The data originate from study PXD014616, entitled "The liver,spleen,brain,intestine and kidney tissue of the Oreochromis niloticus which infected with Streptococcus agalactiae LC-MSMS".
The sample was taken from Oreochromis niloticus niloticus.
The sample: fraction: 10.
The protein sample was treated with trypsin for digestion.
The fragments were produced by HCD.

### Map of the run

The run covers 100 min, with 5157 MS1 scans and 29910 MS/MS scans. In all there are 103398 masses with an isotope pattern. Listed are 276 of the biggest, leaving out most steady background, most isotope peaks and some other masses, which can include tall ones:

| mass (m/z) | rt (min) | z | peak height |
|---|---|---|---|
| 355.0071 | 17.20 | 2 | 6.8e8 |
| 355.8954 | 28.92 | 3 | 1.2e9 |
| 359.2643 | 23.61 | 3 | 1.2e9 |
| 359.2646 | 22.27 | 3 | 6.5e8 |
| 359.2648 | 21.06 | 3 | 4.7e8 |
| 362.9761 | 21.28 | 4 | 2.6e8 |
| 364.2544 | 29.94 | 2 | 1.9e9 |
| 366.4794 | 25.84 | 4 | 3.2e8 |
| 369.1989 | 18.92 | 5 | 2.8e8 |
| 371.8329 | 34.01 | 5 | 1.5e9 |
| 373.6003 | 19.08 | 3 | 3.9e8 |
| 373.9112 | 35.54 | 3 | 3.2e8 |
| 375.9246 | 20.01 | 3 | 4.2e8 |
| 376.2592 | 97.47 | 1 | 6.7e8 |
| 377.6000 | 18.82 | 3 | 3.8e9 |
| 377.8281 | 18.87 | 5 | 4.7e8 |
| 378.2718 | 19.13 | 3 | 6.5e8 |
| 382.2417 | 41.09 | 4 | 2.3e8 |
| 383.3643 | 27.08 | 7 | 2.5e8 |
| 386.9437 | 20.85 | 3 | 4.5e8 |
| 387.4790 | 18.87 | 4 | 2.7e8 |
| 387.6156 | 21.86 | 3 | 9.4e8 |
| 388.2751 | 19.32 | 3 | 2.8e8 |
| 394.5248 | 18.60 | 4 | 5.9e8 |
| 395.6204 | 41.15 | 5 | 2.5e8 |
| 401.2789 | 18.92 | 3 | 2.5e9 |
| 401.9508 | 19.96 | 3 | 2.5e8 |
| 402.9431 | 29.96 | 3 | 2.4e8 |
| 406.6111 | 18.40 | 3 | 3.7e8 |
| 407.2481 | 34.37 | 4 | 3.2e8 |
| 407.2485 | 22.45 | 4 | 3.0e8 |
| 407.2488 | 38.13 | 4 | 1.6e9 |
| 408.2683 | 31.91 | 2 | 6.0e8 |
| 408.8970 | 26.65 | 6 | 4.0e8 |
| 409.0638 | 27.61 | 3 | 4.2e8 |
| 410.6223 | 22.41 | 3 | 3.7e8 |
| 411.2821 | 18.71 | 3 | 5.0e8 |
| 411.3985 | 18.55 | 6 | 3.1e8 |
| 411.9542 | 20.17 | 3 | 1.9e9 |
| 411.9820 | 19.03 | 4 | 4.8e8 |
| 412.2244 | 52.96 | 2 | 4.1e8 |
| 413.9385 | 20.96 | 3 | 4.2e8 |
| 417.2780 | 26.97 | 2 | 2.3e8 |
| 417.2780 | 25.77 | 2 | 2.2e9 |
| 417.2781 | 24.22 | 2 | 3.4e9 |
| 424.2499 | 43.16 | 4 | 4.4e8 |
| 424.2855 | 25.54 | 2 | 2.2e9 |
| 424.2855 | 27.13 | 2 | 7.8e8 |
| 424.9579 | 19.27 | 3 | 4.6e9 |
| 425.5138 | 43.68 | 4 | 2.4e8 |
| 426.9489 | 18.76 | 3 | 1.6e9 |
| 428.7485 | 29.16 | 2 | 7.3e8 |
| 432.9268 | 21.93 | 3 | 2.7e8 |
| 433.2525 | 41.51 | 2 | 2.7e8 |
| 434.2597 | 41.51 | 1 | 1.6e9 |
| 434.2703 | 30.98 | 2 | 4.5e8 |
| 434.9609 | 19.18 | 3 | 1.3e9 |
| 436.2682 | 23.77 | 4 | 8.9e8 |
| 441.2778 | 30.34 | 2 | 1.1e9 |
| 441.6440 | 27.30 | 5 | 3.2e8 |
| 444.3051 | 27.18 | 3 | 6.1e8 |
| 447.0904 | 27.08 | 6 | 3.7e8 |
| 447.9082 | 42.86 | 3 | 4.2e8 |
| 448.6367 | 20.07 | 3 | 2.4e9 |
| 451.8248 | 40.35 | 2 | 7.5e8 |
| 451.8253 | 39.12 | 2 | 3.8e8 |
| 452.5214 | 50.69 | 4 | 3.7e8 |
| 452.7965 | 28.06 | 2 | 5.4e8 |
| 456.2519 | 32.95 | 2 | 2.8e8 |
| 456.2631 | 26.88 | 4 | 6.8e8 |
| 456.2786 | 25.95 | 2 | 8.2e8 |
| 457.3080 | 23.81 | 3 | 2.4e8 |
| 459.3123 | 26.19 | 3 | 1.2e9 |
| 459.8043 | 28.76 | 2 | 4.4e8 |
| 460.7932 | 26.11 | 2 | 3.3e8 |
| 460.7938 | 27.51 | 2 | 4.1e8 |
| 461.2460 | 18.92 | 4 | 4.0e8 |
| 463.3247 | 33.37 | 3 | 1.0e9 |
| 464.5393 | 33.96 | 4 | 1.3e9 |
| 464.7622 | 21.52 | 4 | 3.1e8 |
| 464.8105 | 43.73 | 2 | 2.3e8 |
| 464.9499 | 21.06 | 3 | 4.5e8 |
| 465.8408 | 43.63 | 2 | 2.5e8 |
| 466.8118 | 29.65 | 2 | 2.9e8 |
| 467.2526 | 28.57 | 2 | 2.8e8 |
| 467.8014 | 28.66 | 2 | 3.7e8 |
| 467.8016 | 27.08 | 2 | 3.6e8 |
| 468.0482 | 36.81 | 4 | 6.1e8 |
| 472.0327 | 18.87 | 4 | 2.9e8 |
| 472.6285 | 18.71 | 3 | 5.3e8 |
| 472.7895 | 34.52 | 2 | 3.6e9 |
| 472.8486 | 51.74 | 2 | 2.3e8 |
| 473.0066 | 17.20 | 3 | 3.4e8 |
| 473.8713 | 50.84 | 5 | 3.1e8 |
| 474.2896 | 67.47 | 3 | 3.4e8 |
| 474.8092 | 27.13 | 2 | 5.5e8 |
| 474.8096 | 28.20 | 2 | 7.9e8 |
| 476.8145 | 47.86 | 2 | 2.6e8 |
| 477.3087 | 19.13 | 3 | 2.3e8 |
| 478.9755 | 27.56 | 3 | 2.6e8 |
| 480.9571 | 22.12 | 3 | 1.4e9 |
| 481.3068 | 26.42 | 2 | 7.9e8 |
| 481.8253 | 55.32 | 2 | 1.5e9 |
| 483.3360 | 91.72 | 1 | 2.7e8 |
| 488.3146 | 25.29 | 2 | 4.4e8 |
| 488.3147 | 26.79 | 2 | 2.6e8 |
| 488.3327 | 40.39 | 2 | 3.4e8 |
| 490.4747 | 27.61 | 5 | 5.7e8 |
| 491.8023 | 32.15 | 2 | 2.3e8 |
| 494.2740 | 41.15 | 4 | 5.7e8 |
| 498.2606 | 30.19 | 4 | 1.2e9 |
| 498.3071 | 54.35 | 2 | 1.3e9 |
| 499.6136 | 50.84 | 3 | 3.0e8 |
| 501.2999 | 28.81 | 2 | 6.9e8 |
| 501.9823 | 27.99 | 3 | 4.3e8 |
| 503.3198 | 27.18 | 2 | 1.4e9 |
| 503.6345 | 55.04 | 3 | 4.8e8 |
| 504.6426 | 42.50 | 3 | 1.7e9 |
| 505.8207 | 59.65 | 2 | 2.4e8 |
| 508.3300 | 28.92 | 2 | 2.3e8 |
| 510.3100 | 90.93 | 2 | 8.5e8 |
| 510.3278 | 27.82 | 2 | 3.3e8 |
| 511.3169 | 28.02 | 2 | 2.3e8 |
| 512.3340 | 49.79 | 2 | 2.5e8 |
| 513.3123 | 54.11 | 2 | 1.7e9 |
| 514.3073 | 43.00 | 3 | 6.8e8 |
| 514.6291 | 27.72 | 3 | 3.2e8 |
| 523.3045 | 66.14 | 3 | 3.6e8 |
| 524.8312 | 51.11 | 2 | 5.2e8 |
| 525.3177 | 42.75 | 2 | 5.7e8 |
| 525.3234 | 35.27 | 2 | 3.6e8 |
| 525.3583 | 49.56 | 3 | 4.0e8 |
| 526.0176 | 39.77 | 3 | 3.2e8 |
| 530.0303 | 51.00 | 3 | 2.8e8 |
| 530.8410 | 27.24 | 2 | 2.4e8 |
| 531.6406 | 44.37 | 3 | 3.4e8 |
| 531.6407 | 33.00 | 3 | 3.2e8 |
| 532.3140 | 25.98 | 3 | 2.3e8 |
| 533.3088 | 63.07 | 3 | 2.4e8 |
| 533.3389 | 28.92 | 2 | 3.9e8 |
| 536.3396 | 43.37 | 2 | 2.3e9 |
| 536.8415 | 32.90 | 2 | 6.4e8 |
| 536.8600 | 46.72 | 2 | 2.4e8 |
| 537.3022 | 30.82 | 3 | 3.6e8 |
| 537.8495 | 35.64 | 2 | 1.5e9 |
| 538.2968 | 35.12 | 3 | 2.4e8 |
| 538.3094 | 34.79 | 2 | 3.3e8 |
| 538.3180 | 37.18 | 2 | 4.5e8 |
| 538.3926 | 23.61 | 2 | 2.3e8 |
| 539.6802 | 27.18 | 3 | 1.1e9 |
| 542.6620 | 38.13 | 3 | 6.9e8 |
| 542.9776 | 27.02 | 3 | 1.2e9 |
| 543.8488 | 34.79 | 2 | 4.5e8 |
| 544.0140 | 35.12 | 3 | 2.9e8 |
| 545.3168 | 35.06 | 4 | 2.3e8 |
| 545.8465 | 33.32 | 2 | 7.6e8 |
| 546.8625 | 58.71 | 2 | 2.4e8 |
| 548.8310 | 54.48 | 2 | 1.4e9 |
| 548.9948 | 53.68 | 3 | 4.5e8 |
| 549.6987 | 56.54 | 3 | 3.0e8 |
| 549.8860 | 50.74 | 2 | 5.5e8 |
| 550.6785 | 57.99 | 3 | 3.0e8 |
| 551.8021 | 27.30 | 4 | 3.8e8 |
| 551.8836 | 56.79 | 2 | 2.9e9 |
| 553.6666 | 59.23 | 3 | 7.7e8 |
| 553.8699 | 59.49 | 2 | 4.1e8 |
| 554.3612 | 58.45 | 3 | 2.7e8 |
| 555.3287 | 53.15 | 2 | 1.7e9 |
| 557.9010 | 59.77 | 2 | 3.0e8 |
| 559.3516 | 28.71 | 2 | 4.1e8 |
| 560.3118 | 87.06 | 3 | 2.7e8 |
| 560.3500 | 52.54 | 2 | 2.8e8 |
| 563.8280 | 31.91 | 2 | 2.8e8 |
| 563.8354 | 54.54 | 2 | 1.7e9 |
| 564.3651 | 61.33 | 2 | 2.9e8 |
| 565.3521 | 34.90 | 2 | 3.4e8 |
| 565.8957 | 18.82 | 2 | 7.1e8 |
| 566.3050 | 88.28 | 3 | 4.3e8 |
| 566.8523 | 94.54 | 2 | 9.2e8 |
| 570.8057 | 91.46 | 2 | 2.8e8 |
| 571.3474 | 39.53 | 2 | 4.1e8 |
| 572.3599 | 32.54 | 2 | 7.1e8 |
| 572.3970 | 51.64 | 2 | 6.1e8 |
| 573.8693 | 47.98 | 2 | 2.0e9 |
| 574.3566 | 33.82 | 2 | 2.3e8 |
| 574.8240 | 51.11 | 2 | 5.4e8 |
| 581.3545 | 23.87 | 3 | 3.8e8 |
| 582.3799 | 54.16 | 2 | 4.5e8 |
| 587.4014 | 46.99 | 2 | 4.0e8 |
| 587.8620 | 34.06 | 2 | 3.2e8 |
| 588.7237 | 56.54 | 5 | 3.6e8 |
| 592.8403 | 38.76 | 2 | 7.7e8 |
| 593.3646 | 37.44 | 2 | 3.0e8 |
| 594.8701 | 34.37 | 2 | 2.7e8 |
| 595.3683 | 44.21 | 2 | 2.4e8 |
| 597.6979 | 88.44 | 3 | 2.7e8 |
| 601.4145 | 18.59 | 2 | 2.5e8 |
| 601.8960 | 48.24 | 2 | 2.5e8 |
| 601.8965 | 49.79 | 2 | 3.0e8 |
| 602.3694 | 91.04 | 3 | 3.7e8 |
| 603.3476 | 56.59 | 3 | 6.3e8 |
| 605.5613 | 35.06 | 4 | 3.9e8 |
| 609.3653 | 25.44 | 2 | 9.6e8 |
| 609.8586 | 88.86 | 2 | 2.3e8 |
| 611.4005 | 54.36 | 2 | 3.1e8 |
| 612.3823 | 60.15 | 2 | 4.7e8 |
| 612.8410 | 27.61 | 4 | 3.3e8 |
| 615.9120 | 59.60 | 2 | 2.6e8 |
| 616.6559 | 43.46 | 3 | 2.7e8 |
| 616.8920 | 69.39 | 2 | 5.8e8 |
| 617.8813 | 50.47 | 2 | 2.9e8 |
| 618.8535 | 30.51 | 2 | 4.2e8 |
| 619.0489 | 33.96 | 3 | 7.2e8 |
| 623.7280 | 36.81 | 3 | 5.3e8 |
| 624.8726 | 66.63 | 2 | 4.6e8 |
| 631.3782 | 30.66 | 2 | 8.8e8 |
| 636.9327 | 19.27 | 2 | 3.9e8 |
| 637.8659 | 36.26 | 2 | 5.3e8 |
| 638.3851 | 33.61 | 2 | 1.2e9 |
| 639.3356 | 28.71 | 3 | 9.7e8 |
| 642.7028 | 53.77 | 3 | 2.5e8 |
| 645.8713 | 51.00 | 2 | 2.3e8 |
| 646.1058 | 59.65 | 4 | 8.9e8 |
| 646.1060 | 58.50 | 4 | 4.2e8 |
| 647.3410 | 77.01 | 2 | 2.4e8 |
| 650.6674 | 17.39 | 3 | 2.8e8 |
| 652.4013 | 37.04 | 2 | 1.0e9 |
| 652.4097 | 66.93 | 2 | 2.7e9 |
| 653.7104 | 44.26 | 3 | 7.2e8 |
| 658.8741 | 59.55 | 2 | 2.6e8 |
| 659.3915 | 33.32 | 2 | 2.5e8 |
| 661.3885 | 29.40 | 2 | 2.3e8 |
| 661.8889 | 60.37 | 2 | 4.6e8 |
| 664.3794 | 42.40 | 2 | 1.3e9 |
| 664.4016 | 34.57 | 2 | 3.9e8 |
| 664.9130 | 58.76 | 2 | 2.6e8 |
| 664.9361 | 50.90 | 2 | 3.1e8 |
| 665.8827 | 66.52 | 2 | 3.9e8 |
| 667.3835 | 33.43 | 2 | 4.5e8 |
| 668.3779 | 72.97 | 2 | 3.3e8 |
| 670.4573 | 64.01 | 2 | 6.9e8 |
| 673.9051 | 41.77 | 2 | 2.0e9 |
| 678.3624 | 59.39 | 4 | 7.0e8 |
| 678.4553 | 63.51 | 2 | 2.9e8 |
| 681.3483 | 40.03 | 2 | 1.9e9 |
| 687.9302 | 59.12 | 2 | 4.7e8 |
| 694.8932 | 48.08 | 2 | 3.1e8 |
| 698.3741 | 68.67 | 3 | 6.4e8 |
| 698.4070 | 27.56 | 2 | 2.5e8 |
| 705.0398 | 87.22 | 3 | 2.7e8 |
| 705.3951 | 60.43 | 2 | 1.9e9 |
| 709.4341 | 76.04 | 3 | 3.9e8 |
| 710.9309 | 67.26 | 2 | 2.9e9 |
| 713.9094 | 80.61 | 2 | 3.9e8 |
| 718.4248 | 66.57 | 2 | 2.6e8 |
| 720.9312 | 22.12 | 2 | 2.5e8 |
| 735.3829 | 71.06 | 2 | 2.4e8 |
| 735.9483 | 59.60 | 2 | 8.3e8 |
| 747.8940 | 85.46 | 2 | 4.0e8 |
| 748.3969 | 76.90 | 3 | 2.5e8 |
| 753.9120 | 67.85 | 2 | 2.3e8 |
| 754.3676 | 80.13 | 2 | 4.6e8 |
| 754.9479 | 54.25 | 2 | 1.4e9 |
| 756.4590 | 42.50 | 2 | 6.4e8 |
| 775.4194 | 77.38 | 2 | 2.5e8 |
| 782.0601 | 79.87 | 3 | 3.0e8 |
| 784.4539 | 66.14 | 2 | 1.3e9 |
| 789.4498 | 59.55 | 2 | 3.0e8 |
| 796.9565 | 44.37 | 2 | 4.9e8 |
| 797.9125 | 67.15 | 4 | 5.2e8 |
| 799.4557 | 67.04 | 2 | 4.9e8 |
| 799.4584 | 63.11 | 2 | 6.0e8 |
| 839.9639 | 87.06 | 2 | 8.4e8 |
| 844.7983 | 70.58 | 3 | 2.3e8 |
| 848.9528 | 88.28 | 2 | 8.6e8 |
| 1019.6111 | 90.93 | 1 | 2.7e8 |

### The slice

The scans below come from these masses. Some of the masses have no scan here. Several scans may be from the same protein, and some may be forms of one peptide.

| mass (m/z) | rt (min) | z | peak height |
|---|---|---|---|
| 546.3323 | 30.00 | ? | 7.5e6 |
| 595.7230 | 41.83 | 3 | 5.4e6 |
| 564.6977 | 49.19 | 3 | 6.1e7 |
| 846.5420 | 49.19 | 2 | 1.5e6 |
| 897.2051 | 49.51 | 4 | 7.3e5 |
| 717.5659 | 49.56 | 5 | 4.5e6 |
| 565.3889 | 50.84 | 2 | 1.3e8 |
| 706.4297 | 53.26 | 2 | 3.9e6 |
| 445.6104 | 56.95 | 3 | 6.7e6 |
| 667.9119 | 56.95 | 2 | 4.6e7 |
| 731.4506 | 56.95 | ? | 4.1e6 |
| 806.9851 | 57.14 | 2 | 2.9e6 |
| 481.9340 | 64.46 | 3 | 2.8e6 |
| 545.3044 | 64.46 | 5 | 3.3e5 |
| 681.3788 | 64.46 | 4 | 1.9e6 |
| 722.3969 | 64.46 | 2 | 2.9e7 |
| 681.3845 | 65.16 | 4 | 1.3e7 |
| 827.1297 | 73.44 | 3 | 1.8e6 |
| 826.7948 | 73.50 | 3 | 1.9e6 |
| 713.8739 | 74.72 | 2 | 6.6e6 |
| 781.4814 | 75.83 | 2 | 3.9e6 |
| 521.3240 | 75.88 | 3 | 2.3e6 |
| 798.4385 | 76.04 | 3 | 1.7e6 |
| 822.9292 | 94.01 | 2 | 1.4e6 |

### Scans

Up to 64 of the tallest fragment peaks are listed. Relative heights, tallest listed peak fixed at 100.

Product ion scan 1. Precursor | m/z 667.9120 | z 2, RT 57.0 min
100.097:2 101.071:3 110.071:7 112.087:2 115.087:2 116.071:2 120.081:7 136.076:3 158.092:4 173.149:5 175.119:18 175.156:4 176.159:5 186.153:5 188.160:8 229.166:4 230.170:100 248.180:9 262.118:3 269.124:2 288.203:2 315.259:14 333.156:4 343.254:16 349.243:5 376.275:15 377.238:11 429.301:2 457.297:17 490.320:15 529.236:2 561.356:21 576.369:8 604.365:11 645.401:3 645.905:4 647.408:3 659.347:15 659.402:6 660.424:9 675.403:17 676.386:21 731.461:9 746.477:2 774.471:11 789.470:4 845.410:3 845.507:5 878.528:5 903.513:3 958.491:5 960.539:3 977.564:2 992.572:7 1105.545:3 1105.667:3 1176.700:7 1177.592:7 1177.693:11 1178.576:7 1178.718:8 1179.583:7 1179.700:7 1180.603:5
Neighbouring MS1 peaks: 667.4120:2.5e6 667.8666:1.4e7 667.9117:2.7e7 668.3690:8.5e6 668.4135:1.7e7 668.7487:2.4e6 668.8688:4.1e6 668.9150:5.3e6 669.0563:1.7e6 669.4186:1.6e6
Match: [TMT6plex]-LNFAVANK[TMT6plex] (0.99)
Protein: Protein disulfide-isomerase (PDIA3, A0A669EG24)
Peak assignments:
120.081,imm. F
230.170,tag ion
315.259,a1
333.156,internal NFA
343.254,b1
376.275,y1
429.301,a2
457.297,b2
490.320,y2
561.356,y3
576.369,a3
604.365,b3
647.408,a4
659.402,precursor-NH3(2+)
660.424,y4
675.403,b4
731.461,y5
746.477,a5
774.471,b5
845.507,b6
878.528,y6
992.572,y7
Likely also present: [TMT6plex]-FLADINQER, 2+, precursor 667.87. Ions: y1 175.119, y5 659.347, b4 676.386, b5 789.470, y7 845.410, b6 903.513, y8 958.491

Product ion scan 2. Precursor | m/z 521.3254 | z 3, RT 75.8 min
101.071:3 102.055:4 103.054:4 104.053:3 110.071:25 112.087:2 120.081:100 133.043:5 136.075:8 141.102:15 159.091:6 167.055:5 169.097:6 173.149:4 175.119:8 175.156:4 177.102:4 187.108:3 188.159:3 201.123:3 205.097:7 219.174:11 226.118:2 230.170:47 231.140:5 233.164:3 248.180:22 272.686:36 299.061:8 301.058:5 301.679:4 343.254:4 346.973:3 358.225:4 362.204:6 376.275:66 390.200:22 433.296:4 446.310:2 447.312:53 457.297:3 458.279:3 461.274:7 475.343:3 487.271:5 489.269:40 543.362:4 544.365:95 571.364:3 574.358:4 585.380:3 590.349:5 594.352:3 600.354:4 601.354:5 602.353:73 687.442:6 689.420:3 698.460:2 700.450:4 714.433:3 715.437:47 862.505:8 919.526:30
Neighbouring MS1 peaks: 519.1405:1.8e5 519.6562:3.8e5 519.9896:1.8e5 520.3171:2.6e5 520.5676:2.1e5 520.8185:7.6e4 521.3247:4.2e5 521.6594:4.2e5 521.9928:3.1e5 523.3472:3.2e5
Match: [TMT6plex]-C[Carbamidomethyl]VLIFGVPAK[TMT6plex] (0.99)
Protein: Multifunctional fusion protein (LOC100699899, I3K4Z7)
Peak assignments:
120.081,imm. F
133.043,imm. C(cam)
141.102,internal PA-CO
169.097,internal PA
177.102,internal FG-CO
205.097,internal FG
230.170,tag ion
272.686,y3(2+)
362.204,a1
376.275,y1
390.200,b1
447.312,y2
461.274,a2
489.269,b2
544.365,y3
574.358,a3
602.353,b3
687.442,a4
700.450,y5
715.437,b4
862.505,b5
919.526,b6

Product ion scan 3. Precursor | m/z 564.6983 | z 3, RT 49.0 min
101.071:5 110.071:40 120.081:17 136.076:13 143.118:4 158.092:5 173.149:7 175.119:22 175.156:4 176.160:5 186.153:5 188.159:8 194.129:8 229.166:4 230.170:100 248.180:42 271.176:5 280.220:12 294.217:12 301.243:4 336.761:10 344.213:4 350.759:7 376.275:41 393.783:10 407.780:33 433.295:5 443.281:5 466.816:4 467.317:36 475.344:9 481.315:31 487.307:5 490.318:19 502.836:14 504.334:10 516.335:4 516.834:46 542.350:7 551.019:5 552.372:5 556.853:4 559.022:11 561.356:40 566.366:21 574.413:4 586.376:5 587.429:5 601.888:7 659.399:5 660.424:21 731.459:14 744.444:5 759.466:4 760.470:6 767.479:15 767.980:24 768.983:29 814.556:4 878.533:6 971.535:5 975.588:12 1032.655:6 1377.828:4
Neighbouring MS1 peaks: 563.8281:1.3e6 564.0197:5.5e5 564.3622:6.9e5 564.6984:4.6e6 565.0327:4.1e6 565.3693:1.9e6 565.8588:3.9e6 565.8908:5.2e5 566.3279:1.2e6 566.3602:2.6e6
Against scan 1, this peptide measures about 357.26 Da heavier. The peaks in common include scan 1's y1, y2, y3, y4, y5 and y6. Moved by the same mass: scan 1's b2 to 814.556 (b3 here), b4 to 1032.655 (b5 here).
Match: [TMT6plex]-K[TMT6plex]LNFAVANK[TMT6plex] (0.99)
Protein: Protein disulfide-isomerase (PDIA3, A0A669EG24)
Peak assignments:
120.081,imm. F
230.170,tag ion
294.217,b1(2+)
350.759,b2(2+)
376.275,y1
407.780,b3(2+)
481.315,b4(2+)
490.318,y2
516.834,b5(2+)
559.022,precursor-NH3(3+)
561.356,y3
566.366,b6(2+)
587.429,b1
601.888,b7(2+)
660.424,y4
731.459,y5
814.556,b3
878.533,y6
1032.655,b5

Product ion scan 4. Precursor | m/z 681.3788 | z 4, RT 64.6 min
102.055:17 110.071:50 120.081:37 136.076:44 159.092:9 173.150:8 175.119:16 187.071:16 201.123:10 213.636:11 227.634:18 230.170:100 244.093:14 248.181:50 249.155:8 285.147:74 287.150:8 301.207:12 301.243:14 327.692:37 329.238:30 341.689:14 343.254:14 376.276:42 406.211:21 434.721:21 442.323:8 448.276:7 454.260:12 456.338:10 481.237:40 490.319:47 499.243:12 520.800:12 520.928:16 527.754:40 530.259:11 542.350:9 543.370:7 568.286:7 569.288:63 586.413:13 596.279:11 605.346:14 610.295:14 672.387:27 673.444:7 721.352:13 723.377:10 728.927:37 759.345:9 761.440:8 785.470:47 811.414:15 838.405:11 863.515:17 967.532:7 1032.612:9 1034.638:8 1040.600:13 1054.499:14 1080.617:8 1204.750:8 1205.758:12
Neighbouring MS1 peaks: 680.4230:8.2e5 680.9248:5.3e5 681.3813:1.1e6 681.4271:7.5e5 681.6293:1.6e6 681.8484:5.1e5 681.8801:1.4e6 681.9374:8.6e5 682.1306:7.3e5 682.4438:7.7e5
Match: [TMT6plex]-SHDIEGEGVILFRPPQLN[Deamidated]NK[TMT6plex] (0.98)
Protein: Protein disulfide-isomerase (PDIA3, A0A669EG24)
Peak assignments:
102.055,imm. E
110.071,imm. H
120.081,imm. F
187.071,internal EG
227.634,b2(2+)
230.170,tag ion
244.093,internal GEG
285.147,b3(2+)
341.689,b4(2+)
376.276,y1
406.211,b5(2+)
434.721,b6(2+)
454.260,b2
490.319,y2
499.243,b7(2+)
520.800,y7(2+)
527.754,b8(2+)
568.286,b9-H2O(2+)
569.288,b3
605.346,y3
672.387,y9(2+)
728.927,y10(2+)
785.470,y11(2+)
811.414,b5
863.515,y13(2+)
1040.600,y7
1054.499,b8

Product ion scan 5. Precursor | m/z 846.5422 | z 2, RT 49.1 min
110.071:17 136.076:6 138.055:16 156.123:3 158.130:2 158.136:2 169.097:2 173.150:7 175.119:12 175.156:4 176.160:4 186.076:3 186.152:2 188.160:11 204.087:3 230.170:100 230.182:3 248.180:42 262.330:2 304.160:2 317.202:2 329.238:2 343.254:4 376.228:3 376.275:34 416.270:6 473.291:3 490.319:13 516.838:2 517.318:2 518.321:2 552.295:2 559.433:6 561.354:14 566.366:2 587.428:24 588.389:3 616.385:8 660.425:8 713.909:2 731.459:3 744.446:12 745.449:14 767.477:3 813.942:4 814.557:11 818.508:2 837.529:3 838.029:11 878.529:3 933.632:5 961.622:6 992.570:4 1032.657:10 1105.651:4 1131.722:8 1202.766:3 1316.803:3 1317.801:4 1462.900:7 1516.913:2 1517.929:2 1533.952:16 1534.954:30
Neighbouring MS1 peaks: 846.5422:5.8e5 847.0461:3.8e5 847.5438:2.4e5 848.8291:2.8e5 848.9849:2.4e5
Same neutral mass as scan 3, at another charge and at about the same time. Recurring here: scan 3's b5(2+), b6(2+), y1, y2, y3, y4, y5 and y6.
Match: [TMT6plex]-K[TMT6plex]LNFAVANK[TMT6plex] (0.99)
Protein: Protein disulfide-isomerase (PDIA3, A0A669EG24)
Peak assignments:
230.170,tag ion
376.275,y1
473.291,y2-NH3
490.319,y2
516.838,b5(2+)
559.433,a1
561.354,y3
566.366,b6(2+)
587.428,b1
660.425,y4
731.459,y5
814.557,b3
837.529,precursor-H2O(2+)
838.029,precursor-NH3(2+)
878.529,y6
933.632,a4
961.622,b4
992.570,y7
1032.657,b5
1105.651,y8
1131.722,b6
1202.766,b7
1316.803,b8
1317.801,b8+i

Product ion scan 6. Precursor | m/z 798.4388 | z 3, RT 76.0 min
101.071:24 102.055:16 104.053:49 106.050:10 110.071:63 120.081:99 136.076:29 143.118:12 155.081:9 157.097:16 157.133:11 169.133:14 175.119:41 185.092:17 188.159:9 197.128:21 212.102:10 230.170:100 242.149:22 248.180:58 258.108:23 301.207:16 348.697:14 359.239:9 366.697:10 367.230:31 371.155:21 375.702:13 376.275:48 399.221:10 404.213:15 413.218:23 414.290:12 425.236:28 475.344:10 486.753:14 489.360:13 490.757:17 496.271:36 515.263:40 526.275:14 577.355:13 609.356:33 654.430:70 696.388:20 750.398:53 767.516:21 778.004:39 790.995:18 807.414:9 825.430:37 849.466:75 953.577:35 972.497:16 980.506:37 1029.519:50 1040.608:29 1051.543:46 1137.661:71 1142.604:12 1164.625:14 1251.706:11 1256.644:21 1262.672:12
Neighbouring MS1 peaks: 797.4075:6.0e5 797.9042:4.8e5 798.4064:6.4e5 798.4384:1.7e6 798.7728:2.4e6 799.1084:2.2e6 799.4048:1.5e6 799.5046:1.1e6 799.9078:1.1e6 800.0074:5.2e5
Match: [TMT6plex]-HELSEFGLNPSGELPVVAIR (0.99)
Protein: Protein disulfide-isomerase (PDIA3, A0A669EG24)
Peak assignments:
102.055,imm. E
110.071,imm. H
120.081,imm. F
157.097,internal PS-CO
169.133,internal PV-CO
175.119,y1
185.092,internal PS
197.128,internal PV
212.102,internal NP
230.170,tag ion
348.697,b4(2+)
359.239,y3
367.230,b1
371.155,internal PSGE
404.213,b5-H2O(2+)
413.218,b5(2+)
486.753,b6(2+)
496.271,b2
515.263,b7(2+)
609.356,b3
654.430,y6
696.388,b4
767.516,y7
807.414,b5-H2O
825.430,b5
849.466,y16(2+)
953.577,y9
972.497,b6
1029.519,b7
1040.608,y10
1137.661,y11
1142.604,b8
1251.706,y12
1256.644,b9

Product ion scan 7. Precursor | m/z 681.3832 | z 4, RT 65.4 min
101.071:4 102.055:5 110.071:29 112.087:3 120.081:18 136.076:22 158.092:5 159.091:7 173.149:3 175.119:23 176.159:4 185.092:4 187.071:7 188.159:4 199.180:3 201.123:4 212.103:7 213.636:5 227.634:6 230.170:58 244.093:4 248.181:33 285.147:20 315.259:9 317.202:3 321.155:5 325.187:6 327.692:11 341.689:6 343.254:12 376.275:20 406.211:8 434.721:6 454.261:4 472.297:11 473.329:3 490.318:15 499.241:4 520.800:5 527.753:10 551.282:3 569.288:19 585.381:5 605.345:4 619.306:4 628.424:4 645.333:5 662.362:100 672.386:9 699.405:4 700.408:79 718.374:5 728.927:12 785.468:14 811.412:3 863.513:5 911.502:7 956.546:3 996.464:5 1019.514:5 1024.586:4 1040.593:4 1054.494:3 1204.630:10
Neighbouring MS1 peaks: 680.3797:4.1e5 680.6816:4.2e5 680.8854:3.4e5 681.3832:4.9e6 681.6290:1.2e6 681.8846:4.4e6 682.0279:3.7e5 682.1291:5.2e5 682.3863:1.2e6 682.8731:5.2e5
Same precursor as scan 4. Shared peaks include that scan's y2, y3, y7, y7(2+), y9(2+), y10(2+), y11(2+) and y13(2+).
Match: [TMT6plex]-SHDIEGEGVILFRPPQLN[Deamidated]NK[TMT6plex] (0.85)
Protein: Protein disulfide-isomerase (PDIA3, A0A669EG24)
Peak assignments:
101.071,imm. Q
102.055,imm. E
110.071,imm. H
112.087,imm. R-NH3
120.081,imm. F
227.634,b2(2+)
230.170,tag ion
244.093,internal GEG
285.147,b3(2+)
317.202,b1
341.689,b4(2+)
376.275,y1
406.211,b5(2+)
434.721,b6(2+)
454.261,b2
490.318,y2
499.241,b7(2+)
520.800,y7(2+)
527.753,b8(2+)
551.282,b3-H2O
569.288,b3
605.345,y3
672.386,y9(2+)
728.927,y10(2+)
785.468,y11(2+)
811.412,b5
863.513,y13(2+)
956.546,y15(2+)
1040.593,y7
1054.494,b8

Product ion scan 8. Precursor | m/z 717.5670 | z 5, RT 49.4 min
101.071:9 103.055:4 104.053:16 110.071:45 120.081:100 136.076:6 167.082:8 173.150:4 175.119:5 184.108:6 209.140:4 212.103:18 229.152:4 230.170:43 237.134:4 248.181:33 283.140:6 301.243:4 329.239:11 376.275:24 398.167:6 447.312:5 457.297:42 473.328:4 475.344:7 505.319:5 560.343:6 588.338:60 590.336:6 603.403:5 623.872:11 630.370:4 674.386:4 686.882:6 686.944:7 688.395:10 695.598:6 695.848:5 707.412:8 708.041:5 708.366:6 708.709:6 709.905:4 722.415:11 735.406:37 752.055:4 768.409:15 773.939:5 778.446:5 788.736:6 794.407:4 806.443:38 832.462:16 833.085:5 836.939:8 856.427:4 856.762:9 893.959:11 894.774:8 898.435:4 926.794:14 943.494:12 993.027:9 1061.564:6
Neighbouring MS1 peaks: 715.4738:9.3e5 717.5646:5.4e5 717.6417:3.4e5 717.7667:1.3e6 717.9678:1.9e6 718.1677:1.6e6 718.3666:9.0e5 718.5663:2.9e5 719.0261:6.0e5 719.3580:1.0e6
Match: [TMT6plex]-VQMFAPNADQMHVVNHC[Carbamidomethyl]EGK[TMT6plex]PTEEK[TMT6plex] (0.98)
Protein: Si:ch211-153b23.5 (si:ch211-153b23.5, A0A669BW90)
Peak assignments:
101.071,imm. Q
104.053,imm. M
110.071,imm. H
120.081,imm. F
184.108,internal PN-CO
209.140,internal HV-CO
212.103,internal PN
230.170,tag ion
237.134,internal HV
283.140,internal APN
301.243,a1
329.239,b1
376.275,y1
398.167,internal PNAD
457.297,b2
505.319,y2
560.343,a3
588.338,b3
623.872,y7(2+)
688.395,y8(2+)
707.412,a4
708.041,y14(3+)
735.406,b4
768.409,y9(2+)
778.446,a5
794.407,y16(3+)
806.443,b5
832.462,y5
836.939,y10(2+)
856.427,y18(3+)
856.762,y18(3+)+i
893.959,y11(2+)
926.794,y20(3+)
943.494,y12(2+)
993.027,y13(2+)
1061.564,y14(2+)

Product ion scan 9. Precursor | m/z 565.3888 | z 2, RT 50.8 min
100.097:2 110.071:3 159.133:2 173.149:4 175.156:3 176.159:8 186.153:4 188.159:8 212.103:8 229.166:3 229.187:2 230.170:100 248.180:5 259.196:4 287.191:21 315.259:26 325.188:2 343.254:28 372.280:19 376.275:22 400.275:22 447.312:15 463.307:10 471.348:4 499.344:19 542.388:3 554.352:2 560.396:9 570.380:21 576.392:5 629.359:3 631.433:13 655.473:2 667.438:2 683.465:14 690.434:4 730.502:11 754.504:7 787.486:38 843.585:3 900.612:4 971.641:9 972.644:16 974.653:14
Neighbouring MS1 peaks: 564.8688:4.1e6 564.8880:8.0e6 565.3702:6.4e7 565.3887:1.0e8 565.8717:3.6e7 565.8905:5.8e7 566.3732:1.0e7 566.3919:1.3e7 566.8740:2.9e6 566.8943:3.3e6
Match: [TMT6plex]-GIVALAK[TMT6plex] (0.99)
Protein: Protein disulfide-isomerase (PDIA3, A0A669EG24)
Peak assignments:
230.170,tag ion
259.196,a1
287.191,b1
372.280,a2
376.275,y1
400.275,b2
447.312,y2
471.348,a3
499.344,b3
542.388,y3-H2O
560.396,y3
570.380,b4
631.433,y4
655.473,a5
683.465,b5
730.502,y5
754.504,b6
843.585,y6

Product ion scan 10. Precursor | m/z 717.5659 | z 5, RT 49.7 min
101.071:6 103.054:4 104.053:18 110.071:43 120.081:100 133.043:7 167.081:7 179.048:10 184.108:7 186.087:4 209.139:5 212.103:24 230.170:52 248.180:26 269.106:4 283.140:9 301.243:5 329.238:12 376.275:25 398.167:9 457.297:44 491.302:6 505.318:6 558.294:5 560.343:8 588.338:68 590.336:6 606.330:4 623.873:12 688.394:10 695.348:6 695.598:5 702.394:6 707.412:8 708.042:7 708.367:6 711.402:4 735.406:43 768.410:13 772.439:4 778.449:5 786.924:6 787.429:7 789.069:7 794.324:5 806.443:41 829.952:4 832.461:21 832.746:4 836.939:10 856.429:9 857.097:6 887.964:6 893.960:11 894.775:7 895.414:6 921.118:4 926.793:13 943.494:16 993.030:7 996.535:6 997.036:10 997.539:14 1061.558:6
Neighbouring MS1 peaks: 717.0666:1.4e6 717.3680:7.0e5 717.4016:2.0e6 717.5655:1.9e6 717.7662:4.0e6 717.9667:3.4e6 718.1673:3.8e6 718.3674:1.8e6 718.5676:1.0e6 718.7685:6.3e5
Same precursor as scan 8 and at about the same time. Recurring here: that scan's y10(2+), y11(2+), y12(2+), y13(2+), y14(2+), y14(3+), y18(3+) and y20(3+).
Match: [TMT6plex]-VQMFAPNADQMHVVNHC[Carbamidomethyl]EGK[TMT6plex]PTEEK[TMT6plex] (0.98)
Protein: Si:ch211-153b23.5 (si:ch211-153b23.5, A0A669BW90)
Peak assignments:
101.071,imm. Q
104.053,imm. M
110.071,imm. H
120.081,imm. F
133.043,imm. C(cam)
184.108,internal PN-CO
186.087,internal NA
212.103,internal PN
230.170,tag ion
269.106,internal MH
283.140,internal APN
301.243,a1
329.238,b1
376.275,y1
398.167,internal PNAD
457.297,b2
505.318,y2
558.294,y10(3+)
560.343,a3
588.338,b3
623.873,y7(2+)
688.394,y8(2+)
707.412,a4
708.042,y14(3+)
735.406,b4
768.410,y9(2+)
778.449,a5
806.443,b5
832.461,y5
832.746,y17(3+)
836.939,y10(2+)
856.429,y18(3+)
893.960,y11(2+)
926.793,y20(3+)
943.494,y12(2+)
993.030,y13(2+)
1061.558,y14(2+)

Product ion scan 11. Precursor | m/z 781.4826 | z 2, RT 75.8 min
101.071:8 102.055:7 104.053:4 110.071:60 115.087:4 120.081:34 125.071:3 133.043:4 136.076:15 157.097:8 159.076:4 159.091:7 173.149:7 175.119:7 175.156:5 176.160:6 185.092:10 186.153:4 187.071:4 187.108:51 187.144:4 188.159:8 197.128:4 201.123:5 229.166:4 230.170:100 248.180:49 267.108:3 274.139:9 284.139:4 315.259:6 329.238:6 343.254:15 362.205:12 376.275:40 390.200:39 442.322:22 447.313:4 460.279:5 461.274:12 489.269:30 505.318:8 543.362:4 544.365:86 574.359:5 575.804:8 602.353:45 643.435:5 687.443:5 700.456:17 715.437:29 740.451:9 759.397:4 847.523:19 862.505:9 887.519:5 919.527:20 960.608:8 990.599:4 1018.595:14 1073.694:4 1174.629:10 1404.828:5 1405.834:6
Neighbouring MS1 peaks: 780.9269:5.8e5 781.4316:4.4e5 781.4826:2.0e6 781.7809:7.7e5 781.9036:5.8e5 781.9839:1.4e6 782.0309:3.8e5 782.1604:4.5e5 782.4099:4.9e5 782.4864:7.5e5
Same neutral mass as scan 2, at another charge and at about the same time. Shared peaks include that scan's b3, b4, b5, b6, y1, y2, y3 and y5.
Match: [TMT6plex]-C[Carbamidomethyl]VLIFGVPAK[TMT6plex] (0.99)
Protein: Multifunctional fusion protein (LOC100699899, I3K4Z7)
Peak assignments:
120.081,imm. F
133.043,imm. C(cam)
157.097,internal GV
197.128,internal VP
230.170,tag ion
362.205,a1
376.275,y1
390.200,b1
447.313,y2
461.274,a2
489.269,b2
544.365,y3
574.359,a3
602.353,b3
643.435,y4
687.443,a4
700.456,y5
715.437,b4
847.523,y6
862.505,b5
919.527,b6
960.608,y7
990.599,a7
1018.595,b7
1073.694,y8

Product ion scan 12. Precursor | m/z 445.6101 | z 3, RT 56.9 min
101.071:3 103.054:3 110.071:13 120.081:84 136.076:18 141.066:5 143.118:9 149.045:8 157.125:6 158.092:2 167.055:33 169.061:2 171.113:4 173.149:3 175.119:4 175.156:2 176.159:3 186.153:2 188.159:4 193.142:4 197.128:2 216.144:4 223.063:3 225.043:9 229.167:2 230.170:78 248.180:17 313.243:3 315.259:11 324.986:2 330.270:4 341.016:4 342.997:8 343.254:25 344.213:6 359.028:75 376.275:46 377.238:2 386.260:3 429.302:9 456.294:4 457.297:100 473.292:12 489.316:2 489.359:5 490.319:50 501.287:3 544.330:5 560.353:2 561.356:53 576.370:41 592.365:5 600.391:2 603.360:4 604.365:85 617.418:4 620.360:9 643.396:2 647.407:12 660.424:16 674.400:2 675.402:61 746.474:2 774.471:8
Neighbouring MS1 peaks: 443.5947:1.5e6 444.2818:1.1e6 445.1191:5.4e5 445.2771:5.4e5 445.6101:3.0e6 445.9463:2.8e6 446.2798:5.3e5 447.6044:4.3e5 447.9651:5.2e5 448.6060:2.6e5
The same neutral mass as scan 1, in a different charge state and at about the same time. Shared peaks include scan 1's b2, b3, b4, b5, y1, y2, y3 and y4.
Match: [TMT6plex]-LNFAVANK[TMT6plex] (0.99)
Protein: Protein disulfide-isomerase (PDIA3, A0A669EG24)
Peak assignments:
120.081,imm. F
143.118,internal AV-CO
171.113,internal AV
230.170,tag ion
315.259,a1
343.254,b1
376.275,y1
429.302,a2
457.297,b2
473.292,y2-NH3
490.319,y2
544.330,y3-NH3
561.356,y3
576.370,a3
604.365,b3
643.396,y4-NH3
647.407,a4
660.424,y4
675.402,b4
746.474,a5
774.471,b5

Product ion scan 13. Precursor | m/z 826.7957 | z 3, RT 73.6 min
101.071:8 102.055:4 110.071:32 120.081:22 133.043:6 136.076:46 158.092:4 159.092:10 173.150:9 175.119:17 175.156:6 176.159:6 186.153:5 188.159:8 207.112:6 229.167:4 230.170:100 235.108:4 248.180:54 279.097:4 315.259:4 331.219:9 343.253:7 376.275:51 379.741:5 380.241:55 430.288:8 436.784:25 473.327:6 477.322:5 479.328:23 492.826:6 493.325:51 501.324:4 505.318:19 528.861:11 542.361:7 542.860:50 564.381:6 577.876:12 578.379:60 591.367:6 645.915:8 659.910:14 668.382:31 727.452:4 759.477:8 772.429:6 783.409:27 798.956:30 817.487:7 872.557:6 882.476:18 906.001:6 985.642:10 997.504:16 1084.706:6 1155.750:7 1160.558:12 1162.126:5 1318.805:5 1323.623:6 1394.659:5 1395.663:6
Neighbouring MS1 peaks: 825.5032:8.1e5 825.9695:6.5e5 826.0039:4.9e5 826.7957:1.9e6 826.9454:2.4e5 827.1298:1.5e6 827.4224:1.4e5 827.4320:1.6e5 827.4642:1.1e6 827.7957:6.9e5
Match: [TMT6plex]-GK[TMT6plex]DLLVAYYDVDYEK[TMT6plex] (0.99)
Protein: Protein disulfide-isomerase (PDIA3, A0A669EG24)
Peak assignments:
102.055,imm. E
136.076,imm. Y
207.112,internal AY-CO
230.170,tag ion
235.108,internal AY
279.097,internal YD
376.275,y1
380.241,b3(2+)
436.784,b4(2+)
493.325,b5(2+)
505.318,y2
542.860,b6(2+)
578.379,b7(2+)
659.910,b8(2+)
668.382,y3
759.477,b3
783.409,y4
798.956,b10(2+)
872.557,b4
882.476,y5
906.001,b12(2+)
985.642,b5
997.504,y6
1084.706,b6
1155.750,b7
1160.558,y7
1318.805,b8
1323.623,y8
1394.659,y9
1395.663,y9+i

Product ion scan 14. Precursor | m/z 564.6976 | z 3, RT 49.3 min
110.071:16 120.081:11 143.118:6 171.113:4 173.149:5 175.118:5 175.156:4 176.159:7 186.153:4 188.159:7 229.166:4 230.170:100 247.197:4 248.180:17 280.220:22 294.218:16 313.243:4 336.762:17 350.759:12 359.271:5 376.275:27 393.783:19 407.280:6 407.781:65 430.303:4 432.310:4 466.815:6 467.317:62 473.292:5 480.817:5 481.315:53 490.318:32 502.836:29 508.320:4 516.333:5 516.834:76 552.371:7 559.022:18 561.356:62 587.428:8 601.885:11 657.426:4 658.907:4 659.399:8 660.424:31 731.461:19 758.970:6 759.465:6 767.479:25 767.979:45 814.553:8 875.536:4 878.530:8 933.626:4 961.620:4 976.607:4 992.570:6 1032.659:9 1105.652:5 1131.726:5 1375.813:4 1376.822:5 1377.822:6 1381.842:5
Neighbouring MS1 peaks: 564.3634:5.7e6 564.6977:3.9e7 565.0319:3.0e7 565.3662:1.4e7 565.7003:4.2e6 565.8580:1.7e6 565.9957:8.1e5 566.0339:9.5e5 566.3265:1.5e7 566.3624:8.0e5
Same neutral mass as scan 5, at another charge and at about the same time. Shared peaks include scan 5's y1, y2, y3, y4, y5, y6, y7 and y8.
Match: [TMT6plex]-K[TMT6plex]LNFAVANK[TMT6plex] (0.99)
Protein: Protein disulfide-isomerase (PDIA3, A0A669EG24)
Peak assignments:
120.081,imm. F
143.118,internal AV-CO
171.113,internal AV
230.170,tag ion
294.218,b1(2+)
350.759,b2(2+)
376.275,y1
407.781,b3(2+)
473.292,y2-NH3
481.315,b4(2+)
490.318,y2
508.320,b5-NH3(2+)
516.834,b5(2+)
559.022,precursor-NH3(3+)
561.356,y3
587.428,b1
601.885,b7(2+)
658.907,b8(2+)
660.424,y4
731.461,y5
814.553,b3
878.530,y6
933.626,a4
961.620,b4
992.570,y7
1032.659,b5
1105.652,y8
1131.726,b6

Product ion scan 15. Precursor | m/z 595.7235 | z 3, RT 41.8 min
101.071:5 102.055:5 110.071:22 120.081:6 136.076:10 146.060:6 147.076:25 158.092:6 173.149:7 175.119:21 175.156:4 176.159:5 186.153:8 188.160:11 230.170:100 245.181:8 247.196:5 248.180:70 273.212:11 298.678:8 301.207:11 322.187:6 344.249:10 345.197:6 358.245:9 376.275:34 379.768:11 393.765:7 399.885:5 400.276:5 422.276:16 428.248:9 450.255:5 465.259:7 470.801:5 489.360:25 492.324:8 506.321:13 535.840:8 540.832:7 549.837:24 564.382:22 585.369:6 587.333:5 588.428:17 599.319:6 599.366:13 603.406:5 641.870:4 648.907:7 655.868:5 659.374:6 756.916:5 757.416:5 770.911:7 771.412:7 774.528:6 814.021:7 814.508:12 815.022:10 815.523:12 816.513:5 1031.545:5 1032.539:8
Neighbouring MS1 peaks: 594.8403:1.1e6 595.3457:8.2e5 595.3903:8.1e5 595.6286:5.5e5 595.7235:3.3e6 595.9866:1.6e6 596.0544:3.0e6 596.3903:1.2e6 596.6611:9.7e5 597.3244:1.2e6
Match: [TMT6plex]-K[TMT6plex]QAGPASVVLK[TMT6plex] (0.99)
Protein: Protein disulfide-isomerase (PDIA3, A0A669EG24)
Peak assignments:
101.071,imm. Q
230.170,tag ion
245.181,y2(2+)
344.249,y4(2+)
358.245,b2(2+)
376.275,y1
393.765,b3(2+)
422.276,b4(2+)
470.801,b5(2+)
489.360,y2
506.321,b6(2+)
535.840,y9(2+)
540.832,b7-H2O(2+)
549.837,b7(2+)
588.428,y3
599.366,b8(2+)
648.907,b9(2+)
774.528,y5

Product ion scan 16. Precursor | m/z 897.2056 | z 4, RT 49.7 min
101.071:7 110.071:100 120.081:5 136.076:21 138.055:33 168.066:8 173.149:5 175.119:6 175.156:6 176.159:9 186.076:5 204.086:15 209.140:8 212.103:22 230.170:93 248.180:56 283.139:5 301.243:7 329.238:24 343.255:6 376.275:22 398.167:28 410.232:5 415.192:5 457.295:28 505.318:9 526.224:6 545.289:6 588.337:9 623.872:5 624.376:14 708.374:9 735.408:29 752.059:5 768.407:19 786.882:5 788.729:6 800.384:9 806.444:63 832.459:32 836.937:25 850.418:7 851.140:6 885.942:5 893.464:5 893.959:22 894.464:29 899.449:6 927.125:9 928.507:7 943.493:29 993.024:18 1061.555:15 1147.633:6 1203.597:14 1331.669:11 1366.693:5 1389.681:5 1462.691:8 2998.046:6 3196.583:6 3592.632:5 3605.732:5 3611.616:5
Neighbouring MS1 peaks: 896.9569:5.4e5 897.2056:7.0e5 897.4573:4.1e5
Match: [TMT6plex]-VQMFAPNADQMHVVNHC[Carbamidomethyl]EGK[TMT6plex]PTEEK[TMT6plex] selected as M+2 (0.99)
Protein: Si:ch211-153b23.5 (si:ch211-153b23.5, A0A669BW90)
Peak assignments:
101.071,imm. Q
110.071,imm. H
120.081,imm. F
212.103,internal PN
230.170,tag ion
283.139,internal APN
301.243,a1
329.238,b1
376.275,y1
398.167,internal PNAD
457.295,b2
505.318,y2
526.224,internal PNADQ
588.337,b3
623.872,y7(2+)
624.376,y7(2+)+i
735.408,b4
768.407,y9(2+)
800.384,b12(2+)
806.444,b5
832.459,y5
836.937,y10(2+)
893.959,y11(2+)
894.464,y11(2+)+i
899.449,b14(2+)
943.493,y12(2+)
993.024,y13(2+)
1061.555,y14(2+)
1203.597,b9
1331.669,b10
1389.681,y20(2+)
1462.691,b11

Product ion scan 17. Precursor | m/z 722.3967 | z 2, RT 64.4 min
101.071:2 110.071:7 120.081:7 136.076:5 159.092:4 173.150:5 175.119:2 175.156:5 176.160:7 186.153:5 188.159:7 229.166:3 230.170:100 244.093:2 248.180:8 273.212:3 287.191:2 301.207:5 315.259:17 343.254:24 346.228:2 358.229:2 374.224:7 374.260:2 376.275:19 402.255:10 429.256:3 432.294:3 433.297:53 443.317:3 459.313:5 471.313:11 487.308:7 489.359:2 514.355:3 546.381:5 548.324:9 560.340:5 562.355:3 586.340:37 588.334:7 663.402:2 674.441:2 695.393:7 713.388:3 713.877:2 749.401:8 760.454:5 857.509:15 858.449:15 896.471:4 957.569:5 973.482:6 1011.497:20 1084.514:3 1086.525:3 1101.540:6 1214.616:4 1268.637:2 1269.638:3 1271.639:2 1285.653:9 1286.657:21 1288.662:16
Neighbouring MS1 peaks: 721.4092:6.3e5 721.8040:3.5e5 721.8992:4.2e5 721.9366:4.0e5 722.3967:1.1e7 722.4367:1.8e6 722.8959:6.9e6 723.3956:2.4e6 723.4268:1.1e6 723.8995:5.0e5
Match: [TMT6plex]-LQDYFDGK[TMT6plex] (0.99)
Protein: Protein disulfide-isomerase (PDIA3, A0A669EG24)
Peak assignments:
101.071,imm. Q
120.081,imm. F
136.076,imm. Y
230.170,tag ion
244.093,internal QD
315.259,a1
343.254,b1
376.275,y1
433.297,y2
443.317,a2
471.313,b2
548.324,y3
586.340,b3
695.393,y4
713.388,precursor-H2O(2+)
749.401,b4
858.449,y5
896.471,b5
973.482,y6
1011.497,b6
1084.514,y7-NH3
1101.540,y7

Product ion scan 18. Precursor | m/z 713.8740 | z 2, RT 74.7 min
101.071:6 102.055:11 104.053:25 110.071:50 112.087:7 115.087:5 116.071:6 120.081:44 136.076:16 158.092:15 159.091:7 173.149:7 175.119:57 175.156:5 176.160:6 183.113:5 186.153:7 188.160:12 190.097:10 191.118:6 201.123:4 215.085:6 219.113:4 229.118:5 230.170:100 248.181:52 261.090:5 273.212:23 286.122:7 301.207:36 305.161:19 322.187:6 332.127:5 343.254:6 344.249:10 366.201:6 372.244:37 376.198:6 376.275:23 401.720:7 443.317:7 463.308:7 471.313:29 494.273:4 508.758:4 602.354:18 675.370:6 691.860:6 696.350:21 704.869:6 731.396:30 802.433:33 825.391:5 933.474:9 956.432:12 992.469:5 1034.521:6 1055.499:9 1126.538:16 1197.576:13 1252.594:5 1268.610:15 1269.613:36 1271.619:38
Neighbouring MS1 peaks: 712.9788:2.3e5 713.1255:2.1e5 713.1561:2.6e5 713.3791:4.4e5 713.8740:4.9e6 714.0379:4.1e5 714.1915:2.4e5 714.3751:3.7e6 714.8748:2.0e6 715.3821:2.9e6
Match: [TMT6plex]-AAVMEAMTAFR (0.99)
Protein: Multifunctional fusion protein (LOC100699899, I3K4Z7)
Peak assignments:
102.055,imm. E
104.053,imm. M
112.087,imm. R-NH3
120.081,imm. F
158.092,y1-NH3
175.119,y1
191.118,internal AF-CO
219.113,internal AF
230.170,tag ion
261.090,internal ME
273.212,a1
301.207,b1
305.161,y2-NH3
322.187,y2
332.127,internal MEA
344.249,a2
372.244,b2
376.198,y3-NH3
443.317,a3
471.313,b3
494.273,y4
602.354,b4
696.350,y6
704.869,precursor-H2O(2+)
731.396,b5
802.433,b6
825.391,y7
933.474,b7
956.432,y8
1034.521,b8
1055.499,y9
1126.538,y10

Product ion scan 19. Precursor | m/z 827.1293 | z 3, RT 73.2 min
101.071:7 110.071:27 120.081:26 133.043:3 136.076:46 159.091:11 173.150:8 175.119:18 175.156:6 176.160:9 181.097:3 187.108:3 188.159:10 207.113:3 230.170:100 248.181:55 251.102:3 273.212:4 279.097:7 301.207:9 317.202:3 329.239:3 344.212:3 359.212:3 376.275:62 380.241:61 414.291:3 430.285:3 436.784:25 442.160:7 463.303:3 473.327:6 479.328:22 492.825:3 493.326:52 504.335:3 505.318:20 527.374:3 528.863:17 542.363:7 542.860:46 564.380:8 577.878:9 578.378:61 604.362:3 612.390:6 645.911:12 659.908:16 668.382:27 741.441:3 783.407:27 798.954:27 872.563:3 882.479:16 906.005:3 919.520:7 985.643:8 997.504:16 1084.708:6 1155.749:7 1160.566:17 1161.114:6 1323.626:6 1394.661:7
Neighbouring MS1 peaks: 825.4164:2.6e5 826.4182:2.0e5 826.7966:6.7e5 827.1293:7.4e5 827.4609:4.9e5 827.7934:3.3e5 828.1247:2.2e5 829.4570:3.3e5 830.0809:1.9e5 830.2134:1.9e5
Match: [TMT6plex]-GK[TMT6plex]DLLVAYYDVDYEK[TMT6plex] selected as M+1 (0.99)
Protein: Protein disulfide-isomerase (PDIA3, A0A669EG24)
Peak assignments:
136.076,imm. Y
230.170,tag ion
251.102,internal YD-CO
279.097,internal YD
376.275,y1
380.241,b3(2+)
436.784,b4(2+)
442.160,internal YYD
493.326,b5(2+)
505.318,y2
542.860,b6(2+)
578.378,b7(2+)
659.908,b8(2+)
668.382,y3
741.441,b9(2+)
783.407,y4
798.954,b10(2+)
872.563,b4
882.479,y5
906.005,b12(2+)
985.643,b5
997.504,y6
1084.708,b6
1155.749,b7
1160.566,y7
1323.626,y8
1394.661,y9

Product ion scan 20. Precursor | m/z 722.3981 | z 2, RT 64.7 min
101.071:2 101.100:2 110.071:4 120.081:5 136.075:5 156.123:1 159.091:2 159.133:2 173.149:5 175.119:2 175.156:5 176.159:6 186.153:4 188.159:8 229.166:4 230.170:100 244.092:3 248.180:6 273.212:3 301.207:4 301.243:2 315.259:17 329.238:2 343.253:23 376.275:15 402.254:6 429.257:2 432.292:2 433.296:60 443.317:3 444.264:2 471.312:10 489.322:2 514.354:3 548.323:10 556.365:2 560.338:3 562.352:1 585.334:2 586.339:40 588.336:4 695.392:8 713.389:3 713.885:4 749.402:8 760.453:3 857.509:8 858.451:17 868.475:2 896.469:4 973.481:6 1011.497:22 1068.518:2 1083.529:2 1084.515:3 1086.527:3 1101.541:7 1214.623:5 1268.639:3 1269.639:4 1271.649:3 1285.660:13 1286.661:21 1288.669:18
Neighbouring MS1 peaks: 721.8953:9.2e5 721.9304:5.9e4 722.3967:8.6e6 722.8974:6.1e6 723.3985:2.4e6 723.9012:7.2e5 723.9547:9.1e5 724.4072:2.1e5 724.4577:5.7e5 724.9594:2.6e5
Same precursor as scan 17 and at about the same time. Recurring here: scan 17's b6, y1, y2, y3, y4, y5, y6 and y7.
Match: [TMT6plex]-LQDYFDGK[TMT6plex] (0.99)
Protein: Protein disulfide-isomerase (PDIA3, A0A669EG24)
Peak assignments:
101.071,imm. Q
120.081,imm. F
136.075,imm. Y
230.170,tag ion
244.092,internal QD
315.259,a1
343.253,b1
376.275,y1
433.296,y2
443.317,a2
471.312,b2
548.323,y3
586.339,b3
695.392,y4
713.389,precursor-H2O(2+)
713.885,precursor-NH3(2+)
749.402,b4
858.451,y5
868.475,a5
896.469,b5
973.481,y6
1011.497,b6
1068.518,b7
1083.529,y7-H2O
1084.515,y7-NH3
1101.541,y7

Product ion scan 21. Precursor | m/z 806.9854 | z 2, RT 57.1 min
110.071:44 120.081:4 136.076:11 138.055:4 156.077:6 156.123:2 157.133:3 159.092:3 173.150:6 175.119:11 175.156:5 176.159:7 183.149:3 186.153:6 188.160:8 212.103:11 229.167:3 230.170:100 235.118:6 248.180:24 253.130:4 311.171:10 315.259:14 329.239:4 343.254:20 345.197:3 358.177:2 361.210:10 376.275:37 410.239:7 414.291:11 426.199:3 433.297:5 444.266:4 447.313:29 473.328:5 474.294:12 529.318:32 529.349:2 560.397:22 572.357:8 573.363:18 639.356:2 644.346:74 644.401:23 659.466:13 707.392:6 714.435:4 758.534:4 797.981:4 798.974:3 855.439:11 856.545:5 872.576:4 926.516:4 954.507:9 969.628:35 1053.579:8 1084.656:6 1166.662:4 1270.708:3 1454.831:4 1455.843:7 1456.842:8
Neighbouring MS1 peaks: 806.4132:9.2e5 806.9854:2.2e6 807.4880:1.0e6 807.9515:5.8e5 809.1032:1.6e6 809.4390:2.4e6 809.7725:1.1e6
Match: [TMT6plex]-LADDPNVVIAK[TMT6plex] (0.99)
Protein: Protein disulfide-isomerase (PDIA3, A0A669EG24)
Peak assignments:
212.103,internal PN
230.170,tag ion
311.171,internal PNV
315.259,a1
343.254,b1
376.275,y1
410.239,internal PNVV
414.291,b2
426.199,internal DPNV
447.313,y2
529.318,b3
560.397,y3
644.346,b4
659.466,y4
758.534,y5
797.981,precursor-H2O(2+)
855.439,b6
872.576,y6
926.516,a7
954.507,b7
969.628,y7
1053.579,b8
1084.656,y8
1166.662,b9
1270.708,y10

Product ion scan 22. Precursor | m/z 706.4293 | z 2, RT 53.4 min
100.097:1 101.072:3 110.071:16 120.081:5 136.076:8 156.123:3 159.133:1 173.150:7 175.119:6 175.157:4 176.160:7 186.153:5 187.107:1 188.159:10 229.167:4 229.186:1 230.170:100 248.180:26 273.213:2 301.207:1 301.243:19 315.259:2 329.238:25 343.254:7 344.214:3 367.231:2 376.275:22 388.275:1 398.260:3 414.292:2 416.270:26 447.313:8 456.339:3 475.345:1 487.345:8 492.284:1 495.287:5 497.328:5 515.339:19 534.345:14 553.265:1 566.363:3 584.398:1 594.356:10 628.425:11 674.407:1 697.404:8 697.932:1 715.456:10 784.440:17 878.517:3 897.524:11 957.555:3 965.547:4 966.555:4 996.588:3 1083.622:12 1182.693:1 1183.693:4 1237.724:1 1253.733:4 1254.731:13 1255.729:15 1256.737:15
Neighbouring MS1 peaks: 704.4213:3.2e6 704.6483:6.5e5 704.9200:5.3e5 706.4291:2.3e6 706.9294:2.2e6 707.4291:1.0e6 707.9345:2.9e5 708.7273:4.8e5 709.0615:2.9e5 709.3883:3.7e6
Match: [TMT6plex]-VSVLSYSAK[TMT6plex] (0.99)
Protein: Multifunctional fusion protein (LOC100699899, I3K4Z7)
Peak assignments:
136.076,imm. Y
187.107,internal SV
230.170,tag ion
301.243,a1
329.238,b1
376.275,y1
388.275,a2
398.260,b2-H2O
416.270,b2
447.313,y2
487.345,a3
497.328,b3-H2O
515.339,b3
534.345,y3
628.425,b4
697.404,y4
715.456,b5
784.440,y5
878.517,b6
897.524,y6
965.547,b7
966.555,b7+i
996.588,y7
1083.622,y8

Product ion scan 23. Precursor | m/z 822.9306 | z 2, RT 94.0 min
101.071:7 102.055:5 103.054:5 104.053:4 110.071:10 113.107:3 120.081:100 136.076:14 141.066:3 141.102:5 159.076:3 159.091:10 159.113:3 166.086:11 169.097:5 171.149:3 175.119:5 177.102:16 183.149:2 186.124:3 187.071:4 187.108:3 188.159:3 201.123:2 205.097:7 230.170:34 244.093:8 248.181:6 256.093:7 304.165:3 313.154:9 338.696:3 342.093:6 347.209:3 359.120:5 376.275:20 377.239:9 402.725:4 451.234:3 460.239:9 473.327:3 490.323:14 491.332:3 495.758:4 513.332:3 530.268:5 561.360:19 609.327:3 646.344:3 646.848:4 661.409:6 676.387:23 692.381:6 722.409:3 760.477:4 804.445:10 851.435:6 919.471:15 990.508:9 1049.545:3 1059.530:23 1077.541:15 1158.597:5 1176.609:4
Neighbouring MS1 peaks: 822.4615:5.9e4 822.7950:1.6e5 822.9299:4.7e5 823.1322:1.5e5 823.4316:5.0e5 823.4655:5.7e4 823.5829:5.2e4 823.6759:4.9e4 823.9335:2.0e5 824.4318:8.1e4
Match: [TMT6plex]-FLADQDASVVGFF (0.99)
Protein: Protein disulfide-isomerase (PDIA3, A0A669EG24)
Peak assignments:
101.071,imm. Q
120.081,imm. F
141.066,internal AS-H2O
159.076,internal AS
159.113,internal SV-CO
166.086,y1
169.097,internal SV-H2O
177.102,internal GF-CO
187.071,internal AD
187.108,internal SV
205.097,internal GF
230.170,tag ion
244.093,internal DQ
304.165,internal VGF
313.154,y2
359.120,internal DQD
377.239,b1
451.234,y4-H2O
490.323,b2
561.360,b3
676.387,b4
804.445,b5
919.471,b6
990.508,b7
1049.545,a8
1059.530,b8-H2O
1077.541,b8
1158.597,b9-H2O
1176.609,b9

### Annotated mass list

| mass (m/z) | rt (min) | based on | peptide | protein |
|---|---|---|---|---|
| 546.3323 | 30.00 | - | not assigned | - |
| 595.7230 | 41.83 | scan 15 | [TMT6plex]-K[TMT6plex]QAGPASVVLK[TMT6plex] | PDIA3 |
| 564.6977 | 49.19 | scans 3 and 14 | [TMT6plex]-K[TMT6plex]LNFAVANK[TMT6plex] | PDIA3 |
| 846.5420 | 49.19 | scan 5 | [TMT6plex]-K[TMT6plex]LNFAVANK[TMT6plex] | PDIA3 |
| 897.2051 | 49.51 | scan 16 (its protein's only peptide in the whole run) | [TMT6plex]-VQMFAPNADQMHVVNHC[Carbamidomethyl]EGK[TMT6plex]PTEEK[TMT6plex] selected as M+2 | si:ch211-153b23.5 (rests on one peptide) |
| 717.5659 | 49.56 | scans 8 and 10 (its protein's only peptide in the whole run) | [TMT6plex]-VQMFAPNADQMHVVNHC[Carbamidomethyl]EGK[TMT6plex]PTEEK[TMT6plex] | si:ch211-153b23.5 (rests on one peptide) |
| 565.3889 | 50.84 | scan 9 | [TMT6plex]-GIVALAK[TMT6plex] | PDIA3 |
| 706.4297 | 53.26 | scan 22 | [TMT6plex]-VSVLSYSAK[TMT6plex] | Multifunctional fusion protein (I3K4Z7) |
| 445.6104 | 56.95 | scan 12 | [TMT6plex]-LNFAVANK[TMT6plex] | PDIA3 |
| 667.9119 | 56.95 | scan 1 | [TMT6plex]-LNFAVANK[TMT6plex] | PDIA3 |
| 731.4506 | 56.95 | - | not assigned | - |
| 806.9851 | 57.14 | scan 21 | [TMT6plex]-LADDPNVVIAK[TMT6plex] | PDIA3 |
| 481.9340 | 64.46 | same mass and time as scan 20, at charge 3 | [TMT6plex]-LQDYFDGK[TMT6plex] | PDIA3 |
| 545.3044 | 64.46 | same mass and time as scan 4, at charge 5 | [TMT6plex]-SHDIEGEGVILFRPPQLN[Deamidated]NK[TMT6plex] | PDIA3 |
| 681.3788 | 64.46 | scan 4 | [TMT6plex]-SHDIEGEGVILFRPPQLN[Deamidated]NK[TMT6plex] | PDIA3 |
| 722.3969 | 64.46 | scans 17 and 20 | [TMT6plex]-LQDYFDGK[TMT6plex] | PDIA3 |
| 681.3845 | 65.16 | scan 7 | [TMT6plex]-SHDIEGEGVILFRPPQLN[Deamidated]NK[TMT6plex] | PDIA3 |
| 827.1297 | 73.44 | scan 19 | [TMT6plex]-GK[TMT6plex]DLLVAYYDVDYEK[TMT6plex] selected as M+1 | PDIA3 |
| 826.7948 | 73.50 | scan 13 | [TMT6plex]-GK[TMT6plex]DLLVAYYDVDYEK[TMT6plex] | PDIA3 |
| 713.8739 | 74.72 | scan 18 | [TMT6plex]-AAVMEAMTAFR | Multifunctional fusion protein (I3K4Z7) |
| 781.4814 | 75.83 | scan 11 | [TMT6plex]-C[Carbamidomethyl]VLIFGVPAK[TMT6plex] | Multifunctional fusion protein (I3K4Z7) |
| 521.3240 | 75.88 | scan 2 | [TMT6plex]-C[Carbamidomethyl]VLIFGVPAK[TMT6plex] | Multifunctional fusion protein (I3K4Z7) |
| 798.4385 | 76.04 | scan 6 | [TMT6plex]-HELSEFGLNPSGELPVVAIR | PDIA3 |
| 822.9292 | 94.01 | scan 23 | [TMT6plex]-FLADQDASVVGFF | PDIA3 |

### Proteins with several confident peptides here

- Scans 1, 3, 4, 5, 6, 7, 9, 12, 13, 14, 15, 17, 19, 20, 21 and 23: 10 peptides of Protein disulfide-isomerase (PDIA3, A0A669EG24). These scans cover residues 75-81, 129-139, 147-159, 194-213, 256-270, 295-303, 308-327, 351-358 and 421-431 of its 502 residues.
- Scans 2, 11, 18 and 22: 3 peptides of Multifunctional fusion protein (LOC100699899, I3K4Z7). These scans cover residues 77-86, 193-201 and 300-310 of its 1127 residues.